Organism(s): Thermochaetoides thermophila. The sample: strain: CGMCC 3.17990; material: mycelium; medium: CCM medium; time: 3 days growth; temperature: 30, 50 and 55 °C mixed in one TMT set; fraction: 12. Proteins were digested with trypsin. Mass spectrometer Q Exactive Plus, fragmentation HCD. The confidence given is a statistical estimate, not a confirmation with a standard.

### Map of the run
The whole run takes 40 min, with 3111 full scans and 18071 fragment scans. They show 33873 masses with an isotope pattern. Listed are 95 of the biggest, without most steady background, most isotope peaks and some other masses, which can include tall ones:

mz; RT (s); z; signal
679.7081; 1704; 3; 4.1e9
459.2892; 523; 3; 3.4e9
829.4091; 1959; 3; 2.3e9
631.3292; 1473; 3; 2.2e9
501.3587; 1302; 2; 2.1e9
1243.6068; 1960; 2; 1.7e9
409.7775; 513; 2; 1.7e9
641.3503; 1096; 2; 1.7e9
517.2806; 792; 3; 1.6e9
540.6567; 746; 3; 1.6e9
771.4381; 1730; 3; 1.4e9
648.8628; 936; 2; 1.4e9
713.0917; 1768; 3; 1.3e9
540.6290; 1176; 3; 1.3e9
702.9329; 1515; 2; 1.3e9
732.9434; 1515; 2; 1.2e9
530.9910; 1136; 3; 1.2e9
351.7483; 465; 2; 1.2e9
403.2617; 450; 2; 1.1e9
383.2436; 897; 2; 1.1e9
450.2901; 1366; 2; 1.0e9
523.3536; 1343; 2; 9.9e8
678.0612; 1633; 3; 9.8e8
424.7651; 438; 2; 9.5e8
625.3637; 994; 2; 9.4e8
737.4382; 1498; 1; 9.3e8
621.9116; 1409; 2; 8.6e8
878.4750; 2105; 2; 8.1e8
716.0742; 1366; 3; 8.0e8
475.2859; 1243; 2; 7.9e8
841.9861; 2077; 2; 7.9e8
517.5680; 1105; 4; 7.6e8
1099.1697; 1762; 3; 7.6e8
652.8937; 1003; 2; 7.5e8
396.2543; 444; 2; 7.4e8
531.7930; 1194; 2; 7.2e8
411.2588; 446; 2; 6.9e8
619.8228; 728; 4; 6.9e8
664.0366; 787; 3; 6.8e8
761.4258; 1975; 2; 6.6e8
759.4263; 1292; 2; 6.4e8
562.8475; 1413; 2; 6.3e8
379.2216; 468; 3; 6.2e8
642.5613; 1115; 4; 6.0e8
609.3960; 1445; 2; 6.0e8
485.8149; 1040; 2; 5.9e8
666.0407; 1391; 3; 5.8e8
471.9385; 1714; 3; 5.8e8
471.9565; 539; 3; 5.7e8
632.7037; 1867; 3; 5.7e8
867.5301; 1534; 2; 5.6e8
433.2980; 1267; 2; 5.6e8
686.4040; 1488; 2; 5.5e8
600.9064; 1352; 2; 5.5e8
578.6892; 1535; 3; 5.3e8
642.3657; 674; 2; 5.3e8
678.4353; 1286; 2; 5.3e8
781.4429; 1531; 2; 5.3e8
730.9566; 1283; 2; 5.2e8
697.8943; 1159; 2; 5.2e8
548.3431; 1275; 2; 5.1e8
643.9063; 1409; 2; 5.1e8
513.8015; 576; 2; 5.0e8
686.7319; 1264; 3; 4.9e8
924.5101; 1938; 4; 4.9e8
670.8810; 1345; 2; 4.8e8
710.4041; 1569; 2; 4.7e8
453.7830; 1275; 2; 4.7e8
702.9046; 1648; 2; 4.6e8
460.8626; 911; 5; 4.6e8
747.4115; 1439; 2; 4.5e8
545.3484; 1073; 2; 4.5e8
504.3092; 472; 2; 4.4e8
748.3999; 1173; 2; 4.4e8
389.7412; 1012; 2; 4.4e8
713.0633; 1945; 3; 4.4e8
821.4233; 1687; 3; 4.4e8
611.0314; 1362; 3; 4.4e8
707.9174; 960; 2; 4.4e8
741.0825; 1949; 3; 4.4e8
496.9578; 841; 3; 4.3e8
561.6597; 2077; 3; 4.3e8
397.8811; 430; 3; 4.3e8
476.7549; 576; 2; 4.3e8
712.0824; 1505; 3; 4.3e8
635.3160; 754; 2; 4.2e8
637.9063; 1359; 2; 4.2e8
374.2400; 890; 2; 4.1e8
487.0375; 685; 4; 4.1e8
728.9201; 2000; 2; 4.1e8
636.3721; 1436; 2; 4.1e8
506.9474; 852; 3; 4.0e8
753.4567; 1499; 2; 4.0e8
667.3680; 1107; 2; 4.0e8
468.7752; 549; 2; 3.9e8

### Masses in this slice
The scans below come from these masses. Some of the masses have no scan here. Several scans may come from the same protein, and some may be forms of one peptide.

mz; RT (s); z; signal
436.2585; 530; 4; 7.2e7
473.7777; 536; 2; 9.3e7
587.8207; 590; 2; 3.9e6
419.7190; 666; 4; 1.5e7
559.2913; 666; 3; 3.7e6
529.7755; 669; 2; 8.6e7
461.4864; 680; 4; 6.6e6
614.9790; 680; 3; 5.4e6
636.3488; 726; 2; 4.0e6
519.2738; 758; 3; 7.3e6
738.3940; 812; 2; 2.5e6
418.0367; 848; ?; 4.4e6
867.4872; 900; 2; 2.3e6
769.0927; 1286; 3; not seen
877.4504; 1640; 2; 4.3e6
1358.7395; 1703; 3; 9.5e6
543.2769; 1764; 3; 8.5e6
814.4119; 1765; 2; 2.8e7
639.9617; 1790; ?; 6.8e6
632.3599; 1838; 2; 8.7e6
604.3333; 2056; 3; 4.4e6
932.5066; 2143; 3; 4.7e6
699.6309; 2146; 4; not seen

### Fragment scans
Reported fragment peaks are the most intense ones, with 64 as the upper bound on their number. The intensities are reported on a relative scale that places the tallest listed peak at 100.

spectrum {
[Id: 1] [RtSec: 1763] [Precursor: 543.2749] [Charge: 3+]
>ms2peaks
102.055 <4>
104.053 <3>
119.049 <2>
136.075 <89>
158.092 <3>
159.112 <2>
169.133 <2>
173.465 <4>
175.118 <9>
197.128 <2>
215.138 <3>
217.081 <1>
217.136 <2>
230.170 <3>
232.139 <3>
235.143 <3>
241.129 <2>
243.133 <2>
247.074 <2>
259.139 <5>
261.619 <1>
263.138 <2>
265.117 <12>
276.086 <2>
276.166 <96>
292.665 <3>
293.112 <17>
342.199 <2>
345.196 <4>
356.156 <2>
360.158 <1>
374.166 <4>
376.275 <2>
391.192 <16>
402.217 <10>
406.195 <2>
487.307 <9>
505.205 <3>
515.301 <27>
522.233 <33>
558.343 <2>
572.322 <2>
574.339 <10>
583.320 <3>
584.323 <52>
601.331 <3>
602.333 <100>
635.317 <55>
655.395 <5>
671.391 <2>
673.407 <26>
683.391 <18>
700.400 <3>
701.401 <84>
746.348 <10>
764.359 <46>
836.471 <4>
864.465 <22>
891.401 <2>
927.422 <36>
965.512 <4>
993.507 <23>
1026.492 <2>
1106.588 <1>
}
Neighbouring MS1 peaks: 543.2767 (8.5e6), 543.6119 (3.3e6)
Candidates, best first:
  (+229.16)-DGLSVYELMDTR (prob. 99%)
Source protein: Inosine-5'-monophosphate dehydrogenase (CTHT_0060430, G0SF13, Chaetomium thermophilum)
Fragment assignments:
* 102.055 = E immonium
* 104.053 = M immonium
* 136.075 = Y immonium
* 158.092 = y1-NH3
* 175.118 = y1
* 215.138 = int. EL-CO
* 217.081 = int. DT
* 230.170 = whole tag
* 235.143 = int. VY-CO
* 243.133 = int. EL
* 247.074 = int. MD
* 259.139 = y2-NH3
* 261.619 = y4++
* 263.138 = int. VY
* 265.117 = int. YE-CO
* 276.166 = y2
* 293.112 = int. YE
* 345.196 = b1
* 360.158 = int. LMD
* 374.166 = y3-NH3
* 391.192 = y3
* 402.217 = b2
* 406.195 = int. YEL
* 487.307 = a3
* 505.205 = y4-NH3
* 515.301 = b3
* 522.233 = y4
* 574.339 = a4
* 584.323 = b4-H2O
* 602.333 = b4
* 635.317 = y5
* 673.407 = a5
* 683.391 = b5-H2O
* 701.401 = b5
* 746.348 = y6-H2O
* 764.359 = y6
* 836.471 = a6
* 864.465 = b6
* 927.422 = y7
* 965.512 = a7
* 993.507 = b7
* 1026.492 = y8
* 1106.588 = b8

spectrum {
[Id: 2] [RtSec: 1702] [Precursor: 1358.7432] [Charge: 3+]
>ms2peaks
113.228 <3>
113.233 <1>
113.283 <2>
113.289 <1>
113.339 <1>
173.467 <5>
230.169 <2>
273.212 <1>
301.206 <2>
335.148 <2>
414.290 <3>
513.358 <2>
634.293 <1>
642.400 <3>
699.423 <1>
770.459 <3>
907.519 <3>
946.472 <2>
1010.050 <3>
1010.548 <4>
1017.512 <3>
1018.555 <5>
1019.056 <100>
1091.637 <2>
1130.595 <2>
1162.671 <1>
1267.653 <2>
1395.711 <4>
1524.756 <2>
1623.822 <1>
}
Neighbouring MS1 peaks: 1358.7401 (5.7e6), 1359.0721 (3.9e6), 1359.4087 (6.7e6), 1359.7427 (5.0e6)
Candidates, best first: unknown

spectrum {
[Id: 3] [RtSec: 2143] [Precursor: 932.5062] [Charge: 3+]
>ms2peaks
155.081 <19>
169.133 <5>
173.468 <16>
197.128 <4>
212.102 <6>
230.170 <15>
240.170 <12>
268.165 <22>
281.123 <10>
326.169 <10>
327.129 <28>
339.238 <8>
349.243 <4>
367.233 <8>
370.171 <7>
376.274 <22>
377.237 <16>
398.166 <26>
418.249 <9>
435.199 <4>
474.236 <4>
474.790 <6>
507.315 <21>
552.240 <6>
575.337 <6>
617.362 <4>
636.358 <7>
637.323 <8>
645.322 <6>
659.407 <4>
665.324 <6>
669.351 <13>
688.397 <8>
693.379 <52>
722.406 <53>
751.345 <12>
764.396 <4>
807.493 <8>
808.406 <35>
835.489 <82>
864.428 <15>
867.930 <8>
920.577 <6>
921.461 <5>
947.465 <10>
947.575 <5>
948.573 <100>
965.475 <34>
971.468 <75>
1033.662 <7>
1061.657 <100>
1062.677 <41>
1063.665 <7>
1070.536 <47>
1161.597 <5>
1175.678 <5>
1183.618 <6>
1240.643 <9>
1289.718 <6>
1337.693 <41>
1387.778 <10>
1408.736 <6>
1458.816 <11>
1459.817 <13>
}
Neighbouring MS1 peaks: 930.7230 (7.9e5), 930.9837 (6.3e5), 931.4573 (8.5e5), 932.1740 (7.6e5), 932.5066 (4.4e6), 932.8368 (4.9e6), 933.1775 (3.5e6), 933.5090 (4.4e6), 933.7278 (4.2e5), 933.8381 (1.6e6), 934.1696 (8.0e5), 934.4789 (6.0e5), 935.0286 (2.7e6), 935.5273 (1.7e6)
Candidates, best first:
  (+229.16)-FPTFILLPGGDAPGIVYDGEMK(+229.16) (prob. 99%)
Source protein: protein disulfide-isomerase (CTHT_0055600, G0SC20, Chaetomium thermophilum)
Fragment assignments:
* 155.081 = int. PG
* 212.102 = int. PGG
* 230.170 = whole tag
* 268.165 = int. LPG
* 327.129 = int. PGGD
* 349.243 = a1
* 367.233 = int. PGIV
* 376.274 = y1
* 377.237 = b1
* 398.166 = int. PGGDA
* 507.315 = y2
* 575.337 = b3
* 636.358 = y3
* 645.322 = int. PGIVYD
* 669.351 = y10++
* 693.379 = y4
* 722.406 = b4
* 807.493 = a5
* 808.406 = y5
* 835.489 = b5
* 867.930 = y15++
* 920.577 = a6
* 948.573 = b6
* 971.468 = y6
* 1033.662 = a7
* 1061.657 = b7
* 1070.536 = y7
* 1183.618 = y8
* 1240.643 = y9
* 1337.693 = y10
* 1387.778 = b11
* 1408.736 = y11
* 1458.816 = b12
* 1459.817 = b12 isotope

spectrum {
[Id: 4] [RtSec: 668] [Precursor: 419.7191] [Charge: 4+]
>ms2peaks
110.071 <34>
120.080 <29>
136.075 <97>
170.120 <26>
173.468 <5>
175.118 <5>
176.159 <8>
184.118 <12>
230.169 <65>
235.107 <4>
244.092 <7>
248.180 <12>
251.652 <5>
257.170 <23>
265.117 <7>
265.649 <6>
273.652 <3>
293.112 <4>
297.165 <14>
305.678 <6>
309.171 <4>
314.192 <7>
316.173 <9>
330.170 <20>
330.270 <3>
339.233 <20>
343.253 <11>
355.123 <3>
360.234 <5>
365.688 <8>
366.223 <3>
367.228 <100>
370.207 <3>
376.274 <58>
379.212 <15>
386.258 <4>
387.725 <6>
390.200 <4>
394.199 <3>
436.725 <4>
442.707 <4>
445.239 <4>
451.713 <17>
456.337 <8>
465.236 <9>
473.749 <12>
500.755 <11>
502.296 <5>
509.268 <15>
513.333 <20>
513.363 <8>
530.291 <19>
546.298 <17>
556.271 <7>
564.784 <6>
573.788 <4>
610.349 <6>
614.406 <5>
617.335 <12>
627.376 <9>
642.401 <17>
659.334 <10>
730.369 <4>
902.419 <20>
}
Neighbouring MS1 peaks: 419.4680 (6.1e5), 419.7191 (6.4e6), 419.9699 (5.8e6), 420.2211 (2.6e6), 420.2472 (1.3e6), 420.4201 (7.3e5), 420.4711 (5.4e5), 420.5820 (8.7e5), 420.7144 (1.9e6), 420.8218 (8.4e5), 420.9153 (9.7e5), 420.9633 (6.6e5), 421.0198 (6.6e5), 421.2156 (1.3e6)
Candidates, best first:
  (+229.16)-HYEAGDFNHK(+229.16) (prob. 99%)
Source protein: protein disulfide-isomerase (CTHT_0055600, G0SC20, Chaetomium thermophilum)
Fragment assignments:
* 110.071 = H immonium
* 120.080 = F immonium
* 136.075 = Y immonium
* 184.118 = b1++
* 230.169 = whole tag
* 244.092 = int. AGD
* 257.170 = y2++
* 265.117 = int. YE-CO
* 265.649 = b2++
* 293.112 = int. YE
* 297.165 = y5+++
* 305.678 = y3-NH3++
* 314.192 = y3++
* 316.173 = y6+++
* 330.170 = b3++
* 339.233 = a1
* 365.688 = b4++
* 367.228 = b1
* 376.274 = y1
* 379.212 = y4-NH3++
* 387.725 = y4++
* 394.199 = b5++
* 436.725 = y5-NH3++
* 442.707 = b6-H2O++
* 445.239 = y5++
* 451.713 = b6++
* 465.236 = y6-NH3++
* 473.749 = y6++
* 500.755 = y7-NH3++
* 502.296 = a2
* 509.268 = y7++
* 513.333 = y2
* 530.291 = b2
* 564.784 = y8-H2O++
* 573.788 = y8++
* 610.349 = y3-NH3
* 627.376 = y3
* 659.334 = b3
* 730.369 = b4
* 902.419 = b6

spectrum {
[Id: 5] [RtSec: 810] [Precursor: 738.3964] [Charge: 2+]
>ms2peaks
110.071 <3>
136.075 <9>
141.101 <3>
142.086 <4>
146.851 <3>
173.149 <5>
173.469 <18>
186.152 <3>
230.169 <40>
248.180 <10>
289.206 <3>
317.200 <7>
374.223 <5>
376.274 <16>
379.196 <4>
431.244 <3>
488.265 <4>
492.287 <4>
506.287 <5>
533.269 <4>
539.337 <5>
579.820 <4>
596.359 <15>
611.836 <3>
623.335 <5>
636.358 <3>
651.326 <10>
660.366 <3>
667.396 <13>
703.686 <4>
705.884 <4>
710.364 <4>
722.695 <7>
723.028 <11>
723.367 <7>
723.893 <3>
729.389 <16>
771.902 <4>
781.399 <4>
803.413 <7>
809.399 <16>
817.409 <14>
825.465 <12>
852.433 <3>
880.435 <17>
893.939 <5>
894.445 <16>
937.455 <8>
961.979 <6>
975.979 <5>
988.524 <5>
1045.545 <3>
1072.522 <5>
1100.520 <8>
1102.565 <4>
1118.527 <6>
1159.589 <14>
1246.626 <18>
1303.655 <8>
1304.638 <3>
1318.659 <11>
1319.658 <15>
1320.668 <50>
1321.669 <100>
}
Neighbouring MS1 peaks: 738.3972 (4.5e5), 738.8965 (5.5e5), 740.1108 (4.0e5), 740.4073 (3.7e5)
Candidates, best first:
  (+229.16)-SGGGYSAAGYK(+229.16) (prob. 99%)
Source protein: Secreted protein (CTHT_0071970, G0SFS7, Chaetomium thermophilum)
Fragment assignments:
* 136.075 = Y immonium
* 230.169 = whole tag
* 289.206 = a1
* 317.200 = b1
* 374.223 = b2
* 376.274 = y1
* 431.244 = b3
* 488.265 = b4
* 539.337 = y2
* 596.359 = y3
* 623.335 = a5
* 651.326 = b5
* 667.396 = y4
* 729.389 = precursor-H2O++
* 781.399 = a7
* 809.399 = b7
* 825.465 = y6
* 852.433 = a8
* 880.435 = b8
* 937.455 = b9
* 988.524 = y7
* 1045.545 = y8
* 1072.522 = a10
* 1100.520 = b10
* 1102.565 = y9
* 1159.589 = y10

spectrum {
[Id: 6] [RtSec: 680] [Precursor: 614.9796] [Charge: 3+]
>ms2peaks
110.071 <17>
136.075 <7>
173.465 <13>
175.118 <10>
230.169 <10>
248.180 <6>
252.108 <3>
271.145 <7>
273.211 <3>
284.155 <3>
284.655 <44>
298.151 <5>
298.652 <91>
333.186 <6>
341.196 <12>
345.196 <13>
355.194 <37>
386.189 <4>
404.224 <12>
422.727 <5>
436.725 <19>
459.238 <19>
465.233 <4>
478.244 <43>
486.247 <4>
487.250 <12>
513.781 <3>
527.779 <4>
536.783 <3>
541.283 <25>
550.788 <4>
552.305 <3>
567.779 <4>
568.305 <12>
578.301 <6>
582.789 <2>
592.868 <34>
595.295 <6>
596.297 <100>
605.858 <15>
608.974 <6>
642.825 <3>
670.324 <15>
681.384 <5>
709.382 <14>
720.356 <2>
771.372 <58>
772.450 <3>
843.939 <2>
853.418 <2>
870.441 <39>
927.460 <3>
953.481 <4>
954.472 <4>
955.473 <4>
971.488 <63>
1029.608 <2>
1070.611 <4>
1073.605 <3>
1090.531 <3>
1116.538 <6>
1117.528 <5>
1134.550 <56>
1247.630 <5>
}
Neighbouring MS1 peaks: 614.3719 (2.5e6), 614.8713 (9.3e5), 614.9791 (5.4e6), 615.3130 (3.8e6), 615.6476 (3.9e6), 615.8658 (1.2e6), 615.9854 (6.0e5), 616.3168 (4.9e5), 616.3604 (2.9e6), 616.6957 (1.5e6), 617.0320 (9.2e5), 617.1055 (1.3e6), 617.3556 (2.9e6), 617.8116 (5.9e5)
Candidates, best first:
  (+229.16)-N(+0.98)GGHIYTVTEHAGTR (prob. 99%)
Source protein: Secreted protein (CTHT_0071970, G0SFS7, Chaetomium thermophilum)
Fragment assignments:
* 110.071 = H immonium
* 136.075 = Y immonium
* 175.118 = y1
* 230.169 = whole tag
* 252.108 = int. GGH
* 271.145 = y5++
* 298.652 = b4++
* 333.186 = y3
* 345.196 = b1
* 355.194 = b5++
* 386.189 = y7++
* 404.224 = y4
* 436.725 = b6++
* 459.238 = b3
* 465.233 = int. YTVT
* 478.244 = b7-H2O++
* 486.247 = y9++
* 487.250 = b7++
* 527.779 = b8-H2O++
* 536.783 = b8++
* 541.283 = y5
* 567.779 = y10++
* 568.305 = a4
* 578.301 = b9-H2O++
* 596.297 = b4
* 608.974 = precursor-H2O+++
* 642.825 = b10-H2O++
* 670.324 = y6
* 681.384 = a5
* 709.382 = b5
* 720.356 = b11++
* 771.372 = y7
* 853.418 = y8-NH3
* 870.441 = y8
* 953.481 = y9-H2O
* 955.473 = b7-H2O
* 971.488 = y9
* 1116.538 = y10-H2O
* 1117.528 = y10-NH3
* 1134.550 = y10
* 1247.630 = y11

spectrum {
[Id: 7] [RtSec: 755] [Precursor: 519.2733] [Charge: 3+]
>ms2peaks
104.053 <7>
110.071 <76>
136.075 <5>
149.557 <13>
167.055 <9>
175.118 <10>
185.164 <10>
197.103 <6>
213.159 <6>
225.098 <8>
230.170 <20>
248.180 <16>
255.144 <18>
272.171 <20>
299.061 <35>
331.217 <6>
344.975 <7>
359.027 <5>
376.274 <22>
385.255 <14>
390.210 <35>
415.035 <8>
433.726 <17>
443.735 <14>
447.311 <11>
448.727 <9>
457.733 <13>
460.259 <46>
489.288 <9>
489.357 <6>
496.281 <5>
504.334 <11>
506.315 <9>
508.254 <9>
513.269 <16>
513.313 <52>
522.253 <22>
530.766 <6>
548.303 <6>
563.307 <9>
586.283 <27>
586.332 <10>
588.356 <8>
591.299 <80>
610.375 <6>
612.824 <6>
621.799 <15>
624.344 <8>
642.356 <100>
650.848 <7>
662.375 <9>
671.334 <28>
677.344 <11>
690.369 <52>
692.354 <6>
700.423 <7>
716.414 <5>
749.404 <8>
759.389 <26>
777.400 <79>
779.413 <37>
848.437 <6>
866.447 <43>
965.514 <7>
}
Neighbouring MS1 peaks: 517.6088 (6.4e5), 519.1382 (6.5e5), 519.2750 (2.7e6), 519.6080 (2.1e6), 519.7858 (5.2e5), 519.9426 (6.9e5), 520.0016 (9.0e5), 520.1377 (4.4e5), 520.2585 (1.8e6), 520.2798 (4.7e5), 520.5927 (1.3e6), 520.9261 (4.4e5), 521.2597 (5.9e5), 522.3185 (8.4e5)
Candidates, best first:
  (+229.16)-TEMVSHEQLPR (prob. 99%)
Source protein: non-specific serine/threonine protein kinase (CTHT_0061830, G0SFF2, Chaetomium thermophilum)
Fragment assignments:
* 104.053 = M immonium
* 110.071 = H immonium
* 175.118 = y1
* 197.103 = int. SH-CO
* 225.098 = int. SH
* 230.170 = whole tag
* 255.144 = y2-NH3
* 272.171 = y2
* 331.217 = b1
* 385.255 = y3
* 390.210 = y6++
* 433.726 = y7++
* 448.727 = b6-H2O++
* 457.733 = b6++
* 460.259 = b2
* 508.254 = int. HEQL
* 513.269 = precursor-H2O+++
* 513.313 = y4
* 522.253 = b7++
* 563.307 = a3
* 586.283 = b8++
* 591.299 = b3
* 624.344 = y5-H2O
* 642.356 = y5
* 662.375 = a4
* 690.369 = b4
* 749.404 = a5
* 759.389 = b5-H2O
* 777.400 = b5
* 779.413 = y6
* 848.437 = y7-H2O
* 866.447 = y7
* 965.514 = y8

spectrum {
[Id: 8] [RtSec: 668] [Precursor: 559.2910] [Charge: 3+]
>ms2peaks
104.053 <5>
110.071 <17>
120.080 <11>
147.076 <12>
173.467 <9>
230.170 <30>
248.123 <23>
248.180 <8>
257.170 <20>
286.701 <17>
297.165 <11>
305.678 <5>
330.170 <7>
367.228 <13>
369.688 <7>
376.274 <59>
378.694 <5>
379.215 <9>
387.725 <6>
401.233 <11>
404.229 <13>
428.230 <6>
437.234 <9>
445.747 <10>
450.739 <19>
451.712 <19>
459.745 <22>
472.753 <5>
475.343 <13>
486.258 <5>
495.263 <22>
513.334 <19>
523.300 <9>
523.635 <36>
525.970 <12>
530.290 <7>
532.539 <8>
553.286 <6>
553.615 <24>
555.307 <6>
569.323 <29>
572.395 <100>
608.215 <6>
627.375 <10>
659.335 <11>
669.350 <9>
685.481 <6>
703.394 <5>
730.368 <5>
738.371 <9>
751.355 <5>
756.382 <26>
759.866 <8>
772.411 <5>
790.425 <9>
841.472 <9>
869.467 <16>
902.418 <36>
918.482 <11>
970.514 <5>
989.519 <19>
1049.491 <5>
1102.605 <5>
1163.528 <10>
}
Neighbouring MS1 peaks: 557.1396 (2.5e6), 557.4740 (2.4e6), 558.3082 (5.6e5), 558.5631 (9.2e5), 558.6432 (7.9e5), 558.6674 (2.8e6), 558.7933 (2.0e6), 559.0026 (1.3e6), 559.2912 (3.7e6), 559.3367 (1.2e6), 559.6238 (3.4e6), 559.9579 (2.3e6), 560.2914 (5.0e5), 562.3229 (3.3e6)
The same neutral mass as scan 4, at another charge and at about the same time. The peaks in common include that scan's b4, b6, b6++, y1, y2, y2++, y3 and y4++.
Candidates, best first:
  (+229.16)-HYEAGDFNHK(+229.16) (prob. 99%)
Source protein: protein disulfide-isomerase (CTHT_0055600, G0SC20, Chaetomium thermophilum)
Fragment assignments:
* 110.071 = H immonium
* 120.080 = F immonium
* 230.170 = whole tag
* 257.170 = y2++
* 305.678 = y3-NH3++
* 330.170 = b3++
* 367.228 = b1
* 376.274 = y1
* 379.215 = y4-NH3++
* 387.725 = y4++
* 451.712 = b6++
* 513.334 = y2
* 530.290 = b2
* 553.286 = precursor-H2O+++
* 553.615 = precursor-NH3+++
* 627.375 = y3
* 659.335 = b3
* 730.368 = b4
* 902.418 = b6
* 1049.491 = b7
* 1163.528 = b8

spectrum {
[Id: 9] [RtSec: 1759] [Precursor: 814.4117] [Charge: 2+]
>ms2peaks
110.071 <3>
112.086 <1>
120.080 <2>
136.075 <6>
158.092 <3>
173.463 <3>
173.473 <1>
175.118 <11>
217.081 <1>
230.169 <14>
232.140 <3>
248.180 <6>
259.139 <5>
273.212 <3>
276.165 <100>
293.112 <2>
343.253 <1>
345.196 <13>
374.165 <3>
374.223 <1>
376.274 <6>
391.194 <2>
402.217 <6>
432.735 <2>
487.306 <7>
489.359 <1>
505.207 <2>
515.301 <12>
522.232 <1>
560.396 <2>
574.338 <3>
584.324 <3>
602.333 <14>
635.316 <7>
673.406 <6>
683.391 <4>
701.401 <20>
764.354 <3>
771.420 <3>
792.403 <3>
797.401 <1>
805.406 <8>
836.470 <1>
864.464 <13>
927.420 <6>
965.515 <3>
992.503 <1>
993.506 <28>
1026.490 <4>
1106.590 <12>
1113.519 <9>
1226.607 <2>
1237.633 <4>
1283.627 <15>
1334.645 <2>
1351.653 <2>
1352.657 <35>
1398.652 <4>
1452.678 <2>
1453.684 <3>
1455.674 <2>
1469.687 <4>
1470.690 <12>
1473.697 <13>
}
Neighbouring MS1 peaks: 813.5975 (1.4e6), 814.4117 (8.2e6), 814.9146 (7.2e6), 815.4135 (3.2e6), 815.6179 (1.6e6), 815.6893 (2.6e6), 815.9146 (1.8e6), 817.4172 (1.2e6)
Same neutral mass as scan 1, at another charge and at about the same time. The peaks in common include that scan's y1, y2, y3, y4, y5, y6, y7 and y8.
Candidates, best first:
  (+229.16)-DGLSVYELMDTR (prob. 99%)
Source protein: Inosine-5'-monophosphate dehydrogenase (CTHT_0060430, G0SF13, Chaetomium thermophilum)
Fragment assignments:
* 112.086 = R-NH3 immonium
* 136.075 = Y immonium
* 158.092 = y1-NH3
* 175.118 = y1
* 217.081 = int. DT
* 230.169 = whole tag
* 259.139 = y2-NH3
* 276.165 = y2
* 293.112 = int. YE
* 345.196 = b1
* 374.165 = y3-NH3
* 374.223 = a2
* 391.194 = y3
* 402.217 = b2
* 487.306 = a3
* 505.207 = y4-NH3
* 515.301 = b3
* 522.232 = y4
* 574.338 = a4
* 584.324 = b4-H2O
* 602.333 = b4
* 635.316 = y5
* 673.406 = a5
* 683.391 = b5-H2O
* 701.401 = b5
* 764.354 = y6
* 805.406 = precursor-H2O++
* 836.470 = a6
* 864.464 = b6
* 927.420 = y7
* 965.515 = a7
* 993.506 = b7
* 1026.490 = y8
* 1106.590 = b8
* 1113.519 = y9
* 1226.607 = y10
* 1237.633 = b9
* 1283.627 = y11
* 1334.645 = b10-H2O
* 1352.657 = b10

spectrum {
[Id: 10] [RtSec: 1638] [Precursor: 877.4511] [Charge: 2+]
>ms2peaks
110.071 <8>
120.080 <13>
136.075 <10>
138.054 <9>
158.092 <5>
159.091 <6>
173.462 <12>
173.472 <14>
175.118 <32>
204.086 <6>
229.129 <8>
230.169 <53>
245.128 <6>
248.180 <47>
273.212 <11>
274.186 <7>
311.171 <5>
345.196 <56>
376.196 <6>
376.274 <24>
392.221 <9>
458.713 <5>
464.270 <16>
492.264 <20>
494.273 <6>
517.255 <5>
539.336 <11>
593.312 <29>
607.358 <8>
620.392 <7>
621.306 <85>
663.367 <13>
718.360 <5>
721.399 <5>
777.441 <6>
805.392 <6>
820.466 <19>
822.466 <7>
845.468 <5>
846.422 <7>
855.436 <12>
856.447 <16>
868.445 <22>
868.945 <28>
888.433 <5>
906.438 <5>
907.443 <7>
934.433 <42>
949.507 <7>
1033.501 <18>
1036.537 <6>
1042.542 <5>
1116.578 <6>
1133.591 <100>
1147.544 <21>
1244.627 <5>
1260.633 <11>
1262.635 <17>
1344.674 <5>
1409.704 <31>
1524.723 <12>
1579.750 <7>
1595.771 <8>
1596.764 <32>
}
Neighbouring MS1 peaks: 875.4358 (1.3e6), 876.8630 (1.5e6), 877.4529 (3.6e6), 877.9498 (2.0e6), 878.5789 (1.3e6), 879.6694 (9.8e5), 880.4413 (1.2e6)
Candidates, best first:
  (+229.16)-DFEPSEVNLTFAR (prob. 99%)
Source protein: Transcription factor domain-containing protein (CTHT_0031020, G0S479, Chaetomium thermophilum)
Fragment assignments:
* 120.080 = F immonium
* 158.092 = y1-NH3
* 175.118 = y1
* 229.129 = y2-NH3
* 230.169 = whole tag
* 345.196 = b1
* 376.196 = y3-NH3
* 464.270 = a2
* 492.264 = b2
* 494.273 = y4
* 593.312 = a3
* 607.358 = y5
* 621.306 = b3
* 718.360 = b4
* 721.399 = y6
* 805.392 = b5
* 820.466 = y7
* 868.445 = precursor-H2O++
* 868.945 = precursor-NH3++
* 906.438 = a6
* 934.433 = b6
* 949.507 = y8
* 1033.501 = b7
* 1036.537 = y9
* 1133.591 = y10
* 1147.544 = b8
* 1244.627 = y11-H2O
* 1260.633 = b9
* 1262.635 = y11
* 1409.704 = y12

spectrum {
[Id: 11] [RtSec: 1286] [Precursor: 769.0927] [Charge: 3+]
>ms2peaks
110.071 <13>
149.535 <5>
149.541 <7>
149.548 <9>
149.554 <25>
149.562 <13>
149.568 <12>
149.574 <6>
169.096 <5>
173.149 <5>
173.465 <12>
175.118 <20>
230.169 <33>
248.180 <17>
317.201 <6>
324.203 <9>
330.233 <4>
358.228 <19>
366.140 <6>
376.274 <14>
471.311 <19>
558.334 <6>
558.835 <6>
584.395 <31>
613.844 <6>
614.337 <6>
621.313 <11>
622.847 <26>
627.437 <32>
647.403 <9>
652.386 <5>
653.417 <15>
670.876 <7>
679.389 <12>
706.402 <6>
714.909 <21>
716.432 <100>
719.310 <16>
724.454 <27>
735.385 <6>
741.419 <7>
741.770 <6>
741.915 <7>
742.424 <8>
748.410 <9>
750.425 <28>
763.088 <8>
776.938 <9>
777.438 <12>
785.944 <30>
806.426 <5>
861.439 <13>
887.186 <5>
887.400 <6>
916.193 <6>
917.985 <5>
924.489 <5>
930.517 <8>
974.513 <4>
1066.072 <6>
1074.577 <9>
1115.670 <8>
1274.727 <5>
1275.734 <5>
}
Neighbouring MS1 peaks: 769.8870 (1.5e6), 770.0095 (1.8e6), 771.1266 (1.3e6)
Candidates, best first:
  (+229.16)-QLLC(+47.98)AAAIGTRPADK(+229.16)DR (prob. 90%)
Source protein: Inosine-5'-monophosphate dehydrogenase (CTHT_0060430, G0SF13, Chaetomium thermophilum)
Fragment assignments:
* 169.096 = int. PA
* 175.118 = y1
* 230.169 = whole tag
* 324.203 = y3++
* 330.233 = a1
* 358.228 = b1
* 471.311 = b2
* 584.395 = b3
* 613.844 = y9-H2O++
* 614.337 = y9-NH3++
* 622.847 = y9++
* 647.403 = y3
* 670.876 = y10-NH3++
* 679.389 = y10++
* 714.909 = y11++
* 735.385 = b4
* 741.419 = y12-H2O++
* 741.915 = y12-NH3++
* 750.425 = y12++
* 763.088 = precursor-H2O+++
* 776.938 = y13-H2O++
* 777.438 = y13-NH3++
* 785.944 = y13++
* 806.426 = b5
* 861.439 = y14++
* 917.985 = y15++
* 930.517 = y6
* 1066.072 = b16++

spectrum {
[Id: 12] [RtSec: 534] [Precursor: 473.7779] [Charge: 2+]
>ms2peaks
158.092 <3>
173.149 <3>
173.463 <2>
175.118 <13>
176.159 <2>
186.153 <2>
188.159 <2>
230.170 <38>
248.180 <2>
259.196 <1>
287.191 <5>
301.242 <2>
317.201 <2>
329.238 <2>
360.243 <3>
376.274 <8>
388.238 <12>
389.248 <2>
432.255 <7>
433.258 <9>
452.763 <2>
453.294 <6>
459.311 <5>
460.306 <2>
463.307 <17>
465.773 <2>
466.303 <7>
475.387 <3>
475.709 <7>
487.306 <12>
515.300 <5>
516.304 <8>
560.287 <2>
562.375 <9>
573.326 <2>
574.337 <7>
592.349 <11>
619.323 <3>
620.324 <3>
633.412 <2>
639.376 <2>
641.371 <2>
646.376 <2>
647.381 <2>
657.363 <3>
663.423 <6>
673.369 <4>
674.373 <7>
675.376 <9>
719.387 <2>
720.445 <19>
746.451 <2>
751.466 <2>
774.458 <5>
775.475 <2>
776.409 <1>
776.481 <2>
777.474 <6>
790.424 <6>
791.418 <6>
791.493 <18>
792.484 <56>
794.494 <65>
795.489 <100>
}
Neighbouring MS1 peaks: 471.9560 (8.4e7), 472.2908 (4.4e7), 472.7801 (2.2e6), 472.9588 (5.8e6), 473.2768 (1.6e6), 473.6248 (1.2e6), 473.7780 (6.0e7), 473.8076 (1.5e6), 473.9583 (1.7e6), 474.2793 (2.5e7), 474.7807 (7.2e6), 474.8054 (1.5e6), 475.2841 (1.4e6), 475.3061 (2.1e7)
Candidates, best first:
  (+229.16)-VADGTVR (prob. 45%)
Source protein: Inosine-5'-monophosphate dehydrogenase (CTHT_0060430, G0SF13, Chaetomium thermophilum), if the peptide is right
Fragment assignments:
* 158.092 = y1-NH3
* 175.118 = y1
* 230.170 = whole tag
* 301.242 = a1
* 329.238 = b1
* 432.255 = y4
* 487.306 = a3
* 515.300 = b3
* 673.369 = b5

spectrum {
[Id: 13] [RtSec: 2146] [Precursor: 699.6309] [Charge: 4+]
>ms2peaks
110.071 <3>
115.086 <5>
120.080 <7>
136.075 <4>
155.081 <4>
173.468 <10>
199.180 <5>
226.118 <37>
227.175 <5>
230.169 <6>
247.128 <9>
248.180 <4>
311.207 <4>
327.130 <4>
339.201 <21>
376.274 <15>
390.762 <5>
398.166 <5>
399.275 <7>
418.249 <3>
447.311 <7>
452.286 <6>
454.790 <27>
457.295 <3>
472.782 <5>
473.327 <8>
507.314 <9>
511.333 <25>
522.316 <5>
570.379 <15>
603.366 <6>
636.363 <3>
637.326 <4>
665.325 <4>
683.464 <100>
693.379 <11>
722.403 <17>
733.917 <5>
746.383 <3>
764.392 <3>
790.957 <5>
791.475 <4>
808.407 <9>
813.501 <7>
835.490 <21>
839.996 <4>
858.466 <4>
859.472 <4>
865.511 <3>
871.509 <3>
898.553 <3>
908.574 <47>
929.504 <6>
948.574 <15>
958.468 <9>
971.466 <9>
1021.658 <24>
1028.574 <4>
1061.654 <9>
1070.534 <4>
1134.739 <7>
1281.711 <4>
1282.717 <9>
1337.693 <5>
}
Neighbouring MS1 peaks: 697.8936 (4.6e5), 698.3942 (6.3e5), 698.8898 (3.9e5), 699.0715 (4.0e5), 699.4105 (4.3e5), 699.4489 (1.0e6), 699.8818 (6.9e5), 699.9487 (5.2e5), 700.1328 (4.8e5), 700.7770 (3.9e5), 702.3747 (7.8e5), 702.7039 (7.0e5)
The same neutral mass as scan 3, in a different charge state and at about the same time. Recurring here: scan 3's y1, y2, y3, y4, y5, y6, y7 and y10.
Candidates, best first:
  (+229.16)-FPTFILLPGGDAPGIVYDGEMK(+229.16) (prob. 99%)
Source protein: protein disulfide-isomerase (CTHT_0055600, G0SC20, Chaetomium thermophilum)
Fragment assignments:
* 120.080 = F immonium
* 136.075 = Y immonium
* 226.118 = int. APG
* 230.169 = whole tag
* 327.130 = int. PGGD
* 339.201 = int. APGI
* 376.274 = y1
* 398.166 = int. PGGDA
* 507.314 = y2
* 636.363 = y3
* 693.379 = y4
* 722.403 = b4
* 808.407 = y5
* 835.490 = b5
* 948.574 = b6
* 971.466 = y6
* 1061.654 = b7
* 1070.534 = y7
* 1337.693 = y10

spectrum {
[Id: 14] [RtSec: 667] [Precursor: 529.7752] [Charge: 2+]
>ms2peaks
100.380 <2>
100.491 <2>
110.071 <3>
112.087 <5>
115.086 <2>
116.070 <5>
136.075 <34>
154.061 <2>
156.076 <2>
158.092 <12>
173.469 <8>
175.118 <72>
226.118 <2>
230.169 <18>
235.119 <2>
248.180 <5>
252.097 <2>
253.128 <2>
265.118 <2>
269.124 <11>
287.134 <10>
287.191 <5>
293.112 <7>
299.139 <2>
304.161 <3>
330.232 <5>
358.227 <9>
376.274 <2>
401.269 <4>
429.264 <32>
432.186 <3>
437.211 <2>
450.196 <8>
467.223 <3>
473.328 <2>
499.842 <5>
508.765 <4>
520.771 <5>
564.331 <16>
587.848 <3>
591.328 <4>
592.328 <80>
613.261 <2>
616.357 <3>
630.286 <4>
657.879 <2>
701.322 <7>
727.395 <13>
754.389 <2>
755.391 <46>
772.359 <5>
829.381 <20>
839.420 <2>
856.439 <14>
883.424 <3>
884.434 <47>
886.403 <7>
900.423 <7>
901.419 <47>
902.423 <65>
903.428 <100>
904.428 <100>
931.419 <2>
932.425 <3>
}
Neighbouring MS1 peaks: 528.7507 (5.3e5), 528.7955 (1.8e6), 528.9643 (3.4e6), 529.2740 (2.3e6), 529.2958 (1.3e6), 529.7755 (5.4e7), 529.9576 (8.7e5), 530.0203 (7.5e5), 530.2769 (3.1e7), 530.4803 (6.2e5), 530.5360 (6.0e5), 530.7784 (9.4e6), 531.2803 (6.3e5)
Candidates, best first:
  (+229.16)-GAAYYER (prob. 99%)
Source protein: 60S ribosomal protein L16-like protein (CTHT_0068840, G0SH61, Chaetomium thermophilum)
Fragment assignments:
* 112.087 = R-NH3 immonium
* 136.075 = Y immonium
* 158.092 = y1-NH3
* 175.118 = y1
* 230.169 = whole tag
* 265.118 = int. YE-CO
* 287.134 = y2-NH3
* 287.191 = b1
* 293.112 = int. YE
* 304.161 = y2
* 330.232 = a2
* 358.227 = b2
* 401.269 = a3
* 429.264 = b3
* 450.196 = y3-NH3
* 467.223 = y3
* 520.771 = precursor-H2O++
* 564.331 = a4
* 592.328 = b4
* 613.261 = y4-NH3
* 630.286 = y4
* 701.322 = y5
* 727.395 = a5
* 755.391 = b5
* 772.359 = y6
* 856.439 = a6
* 884.434 = b6

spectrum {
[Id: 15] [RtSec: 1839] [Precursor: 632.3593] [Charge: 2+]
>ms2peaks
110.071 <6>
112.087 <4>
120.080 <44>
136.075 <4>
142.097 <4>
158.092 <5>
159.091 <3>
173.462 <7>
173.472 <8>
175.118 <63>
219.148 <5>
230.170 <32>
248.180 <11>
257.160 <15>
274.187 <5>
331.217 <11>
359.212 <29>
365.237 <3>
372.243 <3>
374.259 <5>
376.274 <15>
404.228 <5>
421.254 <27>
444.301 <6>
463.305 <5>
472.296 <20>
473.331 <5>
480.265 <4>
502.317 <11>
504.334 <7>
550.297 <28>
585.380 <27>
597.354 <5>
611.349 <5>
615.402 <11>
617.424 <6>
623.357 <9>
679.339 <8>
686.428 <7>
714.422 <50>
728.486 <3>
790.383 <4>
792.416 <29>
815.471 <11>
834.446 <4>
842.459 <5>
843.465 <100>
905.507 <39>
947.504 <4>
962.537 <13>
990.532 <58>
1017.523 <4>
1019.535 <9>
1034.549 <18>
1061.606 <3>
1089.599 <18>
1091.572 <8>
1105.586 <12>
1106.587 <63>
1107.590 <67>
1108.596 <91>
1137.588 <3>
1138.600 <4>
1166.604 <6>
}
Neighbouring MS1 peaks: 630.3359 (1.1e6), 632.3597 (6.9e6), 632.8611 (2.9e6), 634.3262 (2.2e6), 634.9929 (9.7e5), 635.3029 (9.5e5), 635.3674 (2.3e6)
Candidates, best first:
  (+229.16)-ELLEEFVR (prob. 99%)
Source protein: Uncharacterized protein (CTHT_0024470, G0S5E0, Chaetomium thermophilum)
Fragment assignments:
* 112.087 = R-NH3 immonium
* 120.080 = F immonium
* 158.092 = y1-NH3
* 175.118 = y1
* 230.170 = whole tag
* 257.160 = y2-NH3
* 274.187 = y2
* 331.217 = a1
* 359.212 = b1
* 404.228 = y3-NH3
* 421.254 = y3
* 444.301 = a2
* 472.296 = b2
* 550.297 = y4
* 585.380 = b3
* 623.357 = precursor-H2O++
* 679.339 = y5
* 686.428 = a4
* 714.422 = b4
* 792.416 = y6
* 815.471 = a5
* 843.465 = b5
* 905.507 = y7
* 962.537 = a6
* 990.532 = b6
* 1061.606 = a7
* 1089.599 = b7

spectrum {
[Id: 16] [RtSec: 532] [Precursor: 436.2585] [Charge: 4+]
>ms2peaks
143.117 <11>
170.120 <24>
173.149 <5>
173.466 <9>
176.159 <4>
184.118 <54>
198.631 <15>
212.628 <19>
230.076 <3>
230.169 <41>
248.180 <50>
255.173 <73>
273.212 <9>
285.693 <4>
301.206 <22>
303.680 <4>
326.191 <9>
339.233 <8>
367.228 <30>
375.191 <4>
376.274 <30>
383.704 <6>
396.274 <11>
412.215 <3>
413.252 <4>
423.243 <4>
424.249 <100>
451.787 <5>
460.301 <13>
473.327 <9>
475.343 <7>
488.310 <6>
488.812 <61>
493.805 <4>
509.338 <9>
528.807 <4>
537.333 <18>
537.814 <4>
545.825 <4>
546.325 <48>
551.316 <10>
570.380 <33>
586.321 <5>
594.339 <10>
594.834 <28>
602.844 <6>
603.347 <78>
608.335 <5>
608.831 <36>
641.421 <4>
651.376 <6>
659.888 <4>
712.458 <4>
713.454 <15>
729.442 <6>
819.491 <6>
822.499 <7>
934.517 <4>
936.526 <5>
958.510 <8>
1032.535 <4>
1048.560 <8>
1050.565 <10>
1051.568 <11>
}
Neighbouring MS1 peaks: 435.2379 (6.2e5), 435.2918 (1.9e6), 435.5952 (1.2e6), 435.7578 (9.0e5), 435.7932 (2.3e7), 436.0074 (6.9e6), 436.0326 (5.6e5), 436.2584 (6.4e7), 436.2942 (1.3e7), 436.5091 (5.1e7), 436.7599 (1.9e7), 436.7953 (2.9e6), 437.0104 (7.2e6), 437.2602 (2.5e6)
Candidates, best first: unknown

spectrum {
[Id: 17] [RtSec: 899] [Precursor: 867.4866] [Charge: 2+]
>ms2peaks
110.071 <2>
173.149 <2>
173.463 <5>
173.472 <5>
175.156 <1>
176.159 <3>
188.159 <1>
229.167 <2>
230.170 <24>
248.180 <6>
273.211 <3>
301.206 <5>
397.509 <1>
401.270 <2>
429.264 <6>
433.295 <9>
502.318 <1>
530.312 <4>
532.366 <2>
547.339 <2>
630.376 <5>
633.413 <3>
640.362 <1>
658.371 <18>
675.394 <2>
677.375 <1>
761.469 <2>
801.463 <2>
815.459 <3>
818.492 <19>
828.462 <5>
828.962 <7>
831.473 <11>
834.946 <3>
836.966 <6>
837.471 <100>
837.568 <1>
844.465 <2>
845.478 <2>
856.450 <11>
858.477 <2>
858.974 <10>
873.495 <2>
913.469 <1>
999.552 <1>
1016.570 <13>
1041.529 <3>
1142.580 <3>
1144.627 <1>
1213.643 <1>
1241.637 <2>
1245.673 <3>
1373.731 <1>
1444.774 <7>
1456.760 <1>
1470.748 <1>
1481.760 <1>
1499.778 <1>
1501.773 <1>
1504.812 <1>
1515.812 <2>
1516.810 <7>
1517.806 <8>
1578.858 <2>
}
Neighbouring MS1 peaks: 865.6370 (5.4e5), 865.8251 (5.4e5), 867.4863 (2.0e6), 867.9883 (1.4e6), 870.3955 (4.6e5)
Candidates, best first: unidentified

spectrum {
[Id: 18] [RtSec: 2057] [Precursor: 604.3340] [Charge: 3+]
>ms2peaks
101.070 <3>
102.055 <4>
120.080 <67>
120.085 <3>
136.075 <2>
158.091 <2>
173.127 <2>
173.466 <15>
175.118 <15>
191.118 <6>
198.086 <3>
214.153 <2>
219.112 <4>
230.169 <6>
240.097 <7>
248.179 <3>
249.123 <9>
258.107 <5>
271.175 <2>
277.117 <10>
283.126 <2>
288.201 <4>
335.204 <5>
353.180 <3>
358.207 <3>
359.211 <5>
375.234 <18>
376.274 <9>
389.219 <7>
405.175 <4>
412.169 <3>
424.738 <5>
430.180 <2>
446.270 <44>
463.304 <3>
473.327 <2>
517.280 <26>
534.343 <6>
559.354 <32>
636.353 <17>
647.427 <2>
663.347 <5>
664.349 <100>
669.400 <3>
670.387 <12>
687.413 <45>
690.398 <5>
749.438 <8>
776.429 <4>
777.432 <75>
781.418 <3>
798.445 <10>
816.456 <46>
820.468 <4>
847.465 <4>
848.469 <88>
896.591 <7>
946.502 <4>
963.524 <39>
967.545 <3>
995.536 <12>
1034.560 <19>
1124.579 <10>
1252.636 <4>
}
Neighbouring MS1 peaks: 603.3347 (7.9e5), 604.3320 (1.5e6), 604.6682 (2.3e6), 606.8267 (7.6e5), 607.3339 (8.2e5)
Candidates, best first:
  (+229.16)-ETGFLAFEQLASLR (prob. 99%)
Source protein: Uncharacterized protein (CTHT_0024470, G0S5E0, Chaetomium thermophilum)
Fragment assignments:
* 101.070 = Q immonium
* 102.055 = E immonium
* 120.080 = F immonium
* 158.091 = y1-NH3
* 175.118 = y1
* 191.118 = int. AF-CO
* 219.112 = int. AF
* 230.169 = whole tag
* 240.097 = int. EQ-H2O
* 249.123 = int. FE-CO
* 258.107 = int. EQ
* 271.175 = y2-NH3
* 277.117 = int. FE
* 288.201 = y2
* 335.204 = y6-H2O++
* 358.207 = y3-NH3
* 359.211 = b1
* 375.234 = y3
* 389.219 = int. GFLA
* 405.175 = int. FEQ
* 446.270 = y4
* 517.280 = b3
* 559.354 = y5
* 636.353 = a4
* 664.349 = b4
* 669.400 = y6-H2O
* 670.387 = y6-NH3
* 687.413 = y6
* 749.438 = a5
* 777.432 = b5
* 798.445 = y7-H2O
* 816.456 = y7
* 848.469 = b6
* 946.502 = y8-NH3
* 963.524 = y8
* 967.545 = a7
* 995.536 = b7
* 1034.560 = y9
* 1124.579 = b8
* 1252.636 = b9

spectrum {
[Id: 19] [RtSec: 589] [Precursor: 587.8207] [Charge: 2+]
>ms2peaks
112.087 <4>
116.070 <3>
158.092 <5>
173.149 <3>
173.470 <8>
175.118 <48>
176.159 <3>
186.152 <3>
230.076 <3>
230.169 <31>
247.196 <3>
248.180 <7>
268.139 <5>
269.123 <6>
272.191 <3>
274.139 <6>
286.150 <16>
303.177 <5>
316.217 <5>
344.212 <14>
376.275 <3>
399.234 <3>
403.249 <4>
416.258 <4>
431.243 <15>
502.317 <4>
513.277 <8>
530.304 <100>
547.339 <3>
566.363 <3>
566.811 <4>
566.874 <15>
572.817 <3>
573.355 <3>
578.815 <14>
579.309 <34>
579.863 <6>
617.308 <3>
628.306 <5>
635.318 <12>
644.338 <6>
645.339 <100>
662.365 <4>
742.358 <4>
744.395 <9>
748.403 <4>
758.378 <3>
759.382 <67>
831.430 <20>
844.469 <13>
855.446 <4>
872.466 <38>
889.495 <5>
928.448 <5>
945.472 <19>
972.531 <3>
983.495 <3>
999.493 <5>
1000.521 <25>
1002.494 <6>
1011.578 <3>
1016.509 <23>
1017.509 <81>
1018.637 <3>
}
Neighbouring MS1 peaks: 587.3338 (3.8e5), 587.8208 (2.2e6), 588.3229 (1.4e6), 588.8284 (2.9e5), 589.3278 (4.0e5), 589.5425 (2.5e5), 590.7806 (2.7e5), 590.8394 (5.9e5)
Candidates, best first:
  (+229.16)-NSVDNLQR (prob. 99%)
Source protein: Transcription factor domain-containing protein (CTHT_0031020, G0S479, Chaetomium thermophilum)
Fragment assignments:
* 112.087 = R-NH3 immonium
* 158.092 = y1-NH3
* 175.118 = y1
* 230.076 = int. DN
* 230.169 = whole tag
* 286.150 = y2-NH3
* 303.177 = y2
* 316.217 = a1
* 344.212 = b1
* 399.234 = y3-NH3
* 403.249 = a2
* 416.258 = y3
* 431.243 = b2
* 502.317 = a3
* 578.815 = precursor-H2O++
* 579.309 = precursor-NH3++
* 628.306 = b4-NH3
* 645.339 = b4
* 742.358 = b5-NH3
* 744.395 = y6
* 759.382 = b5
* 831.430 = y7
* 844.469 = a6
* 855.446 = b6-NH3
* 872.466 = b6
* 972.531 = a7
* 983.495 = b7-NH3
* 1000.521 = b7

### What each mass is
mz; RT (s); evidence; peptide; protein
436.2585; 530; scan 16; no label; -
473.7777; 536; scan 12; (+229.16)-VADGTVR (only a guess); Inosine-5'-monophosphate dehydrogenase (G0SF13), if the peptide is right
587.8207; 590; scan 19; (+229.16)-NSVDNLQR; Transcription factor domain-containing protein (G0S479)
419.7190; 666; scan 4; (+229.16)-HYEAGDFNHK(+229.16); protein disulfide-isomerase (G0SC20)
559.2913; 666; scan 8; (+229.16)-HYEAGDFNHK(+229.16); protein disulfide-isomerase (G0SC20)
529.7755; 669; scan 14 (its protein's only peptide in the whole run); (+229.16)-GAAYYER; 60S ribosomal protein L16-like protein (G0SH61) (rests on one peptide)
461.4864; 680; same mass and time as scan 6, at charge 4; (+229.16)-N(+0.98)GGHIYTVTEHAGTR; Secreted protein (G0SFS7)
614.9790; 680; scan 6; (+229.16)-N(+0.98)GGHIYTVTEHAGTR; Secreted protein (G0SFS7)
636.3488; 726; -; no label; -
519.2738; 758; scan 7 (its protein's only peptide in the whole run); (+229.16)-TEMVSHEQLPR; non-specific serine/threonine protein kinase (G0SFF2) (rests on one peptide)
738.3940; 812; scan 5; (+229.16)-SGGGYSAAGYK(+229.16); Secreted protein (G0SFS7)
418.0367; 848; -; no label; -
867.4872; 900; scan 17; no label; -
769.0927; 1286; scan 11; (+229.16)-QLLC(+47.98)AAAIGTRPADK(+229.16)DR; Inosine-5'-monophosphate dehydrogenase (G0SF13)
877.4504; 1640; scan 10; (+229.16)-DFEPSEVNLTFAR; Transcription factor domain-containing protein (G0S479)
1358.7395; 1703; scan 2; no label; -
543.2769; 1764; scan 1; (+229.16)-DGLSVYELMDTR; Inosine-5'-monophosphate dehydrogenase (G0SF13)
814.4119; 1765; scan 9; (+229.16)-DGLSVYELMDTR; Inosine-5'-monophosphate dehydrogenase (G0SF13)
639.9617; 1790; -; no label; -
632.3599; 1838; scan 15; (+229.16)-ELLEEFVR; Uncharacterized protein (G0S5E0)
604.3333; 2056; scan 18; (+229.16)-ETGFLAFEQLASLR; Uncharacterized protein (G0S5E0)
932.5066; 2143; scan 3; (+229.16)-FPTFILLPGGDAPGIVYDGEMK(+229.16); protein disulfide-isomerase (G0SC20)
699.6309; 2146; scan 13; (+229.16)-FPTFILLPGGDAPGIVYDGEMK(+229.16); protein disulfide-isomerase (G0SC20)

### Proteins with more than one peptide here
- Scans 1, 9 and 11: 2 peptides of Inosine-5'-monophosphate dehydrogenase (CTHT_0060430, G0SF13, Chaetomium thermophilum). These scans cover residues 33-44 and 259-275 of its 543 residues. Scan 12 may belong here too.
- Scans 3, 4, 8 and 13: 2 peptides of protein disulfide-isomerase (CTHT_0055600, G0SC20, Chaetomium thermophilum). These scans cover residues 211-232 and 402-411 of its 497 residues.
- Scans 5 and 6: 2 peptides of Secreted protein (CTHT_0071970, G0SFS7, Chaetomium thermophilum). These scans cover residues 203-213 and 346-360 of its 373 residues.
- Scans 10 and 19: 2 peptides of Transcription factor domain-containing protein (CTHT_0031020, G0S479, Chaetomium thermophilum). These scans cover residues 147-159 and 547-554 of its 670 residues.
- Scans 15 and 18: 2 peptides of Uncharacterized protein (CTHT_0024470, G0S5E0, Chaetomium thermophilum). These scans cover residues 751-764 and 1551-1558 of its 1575 residues.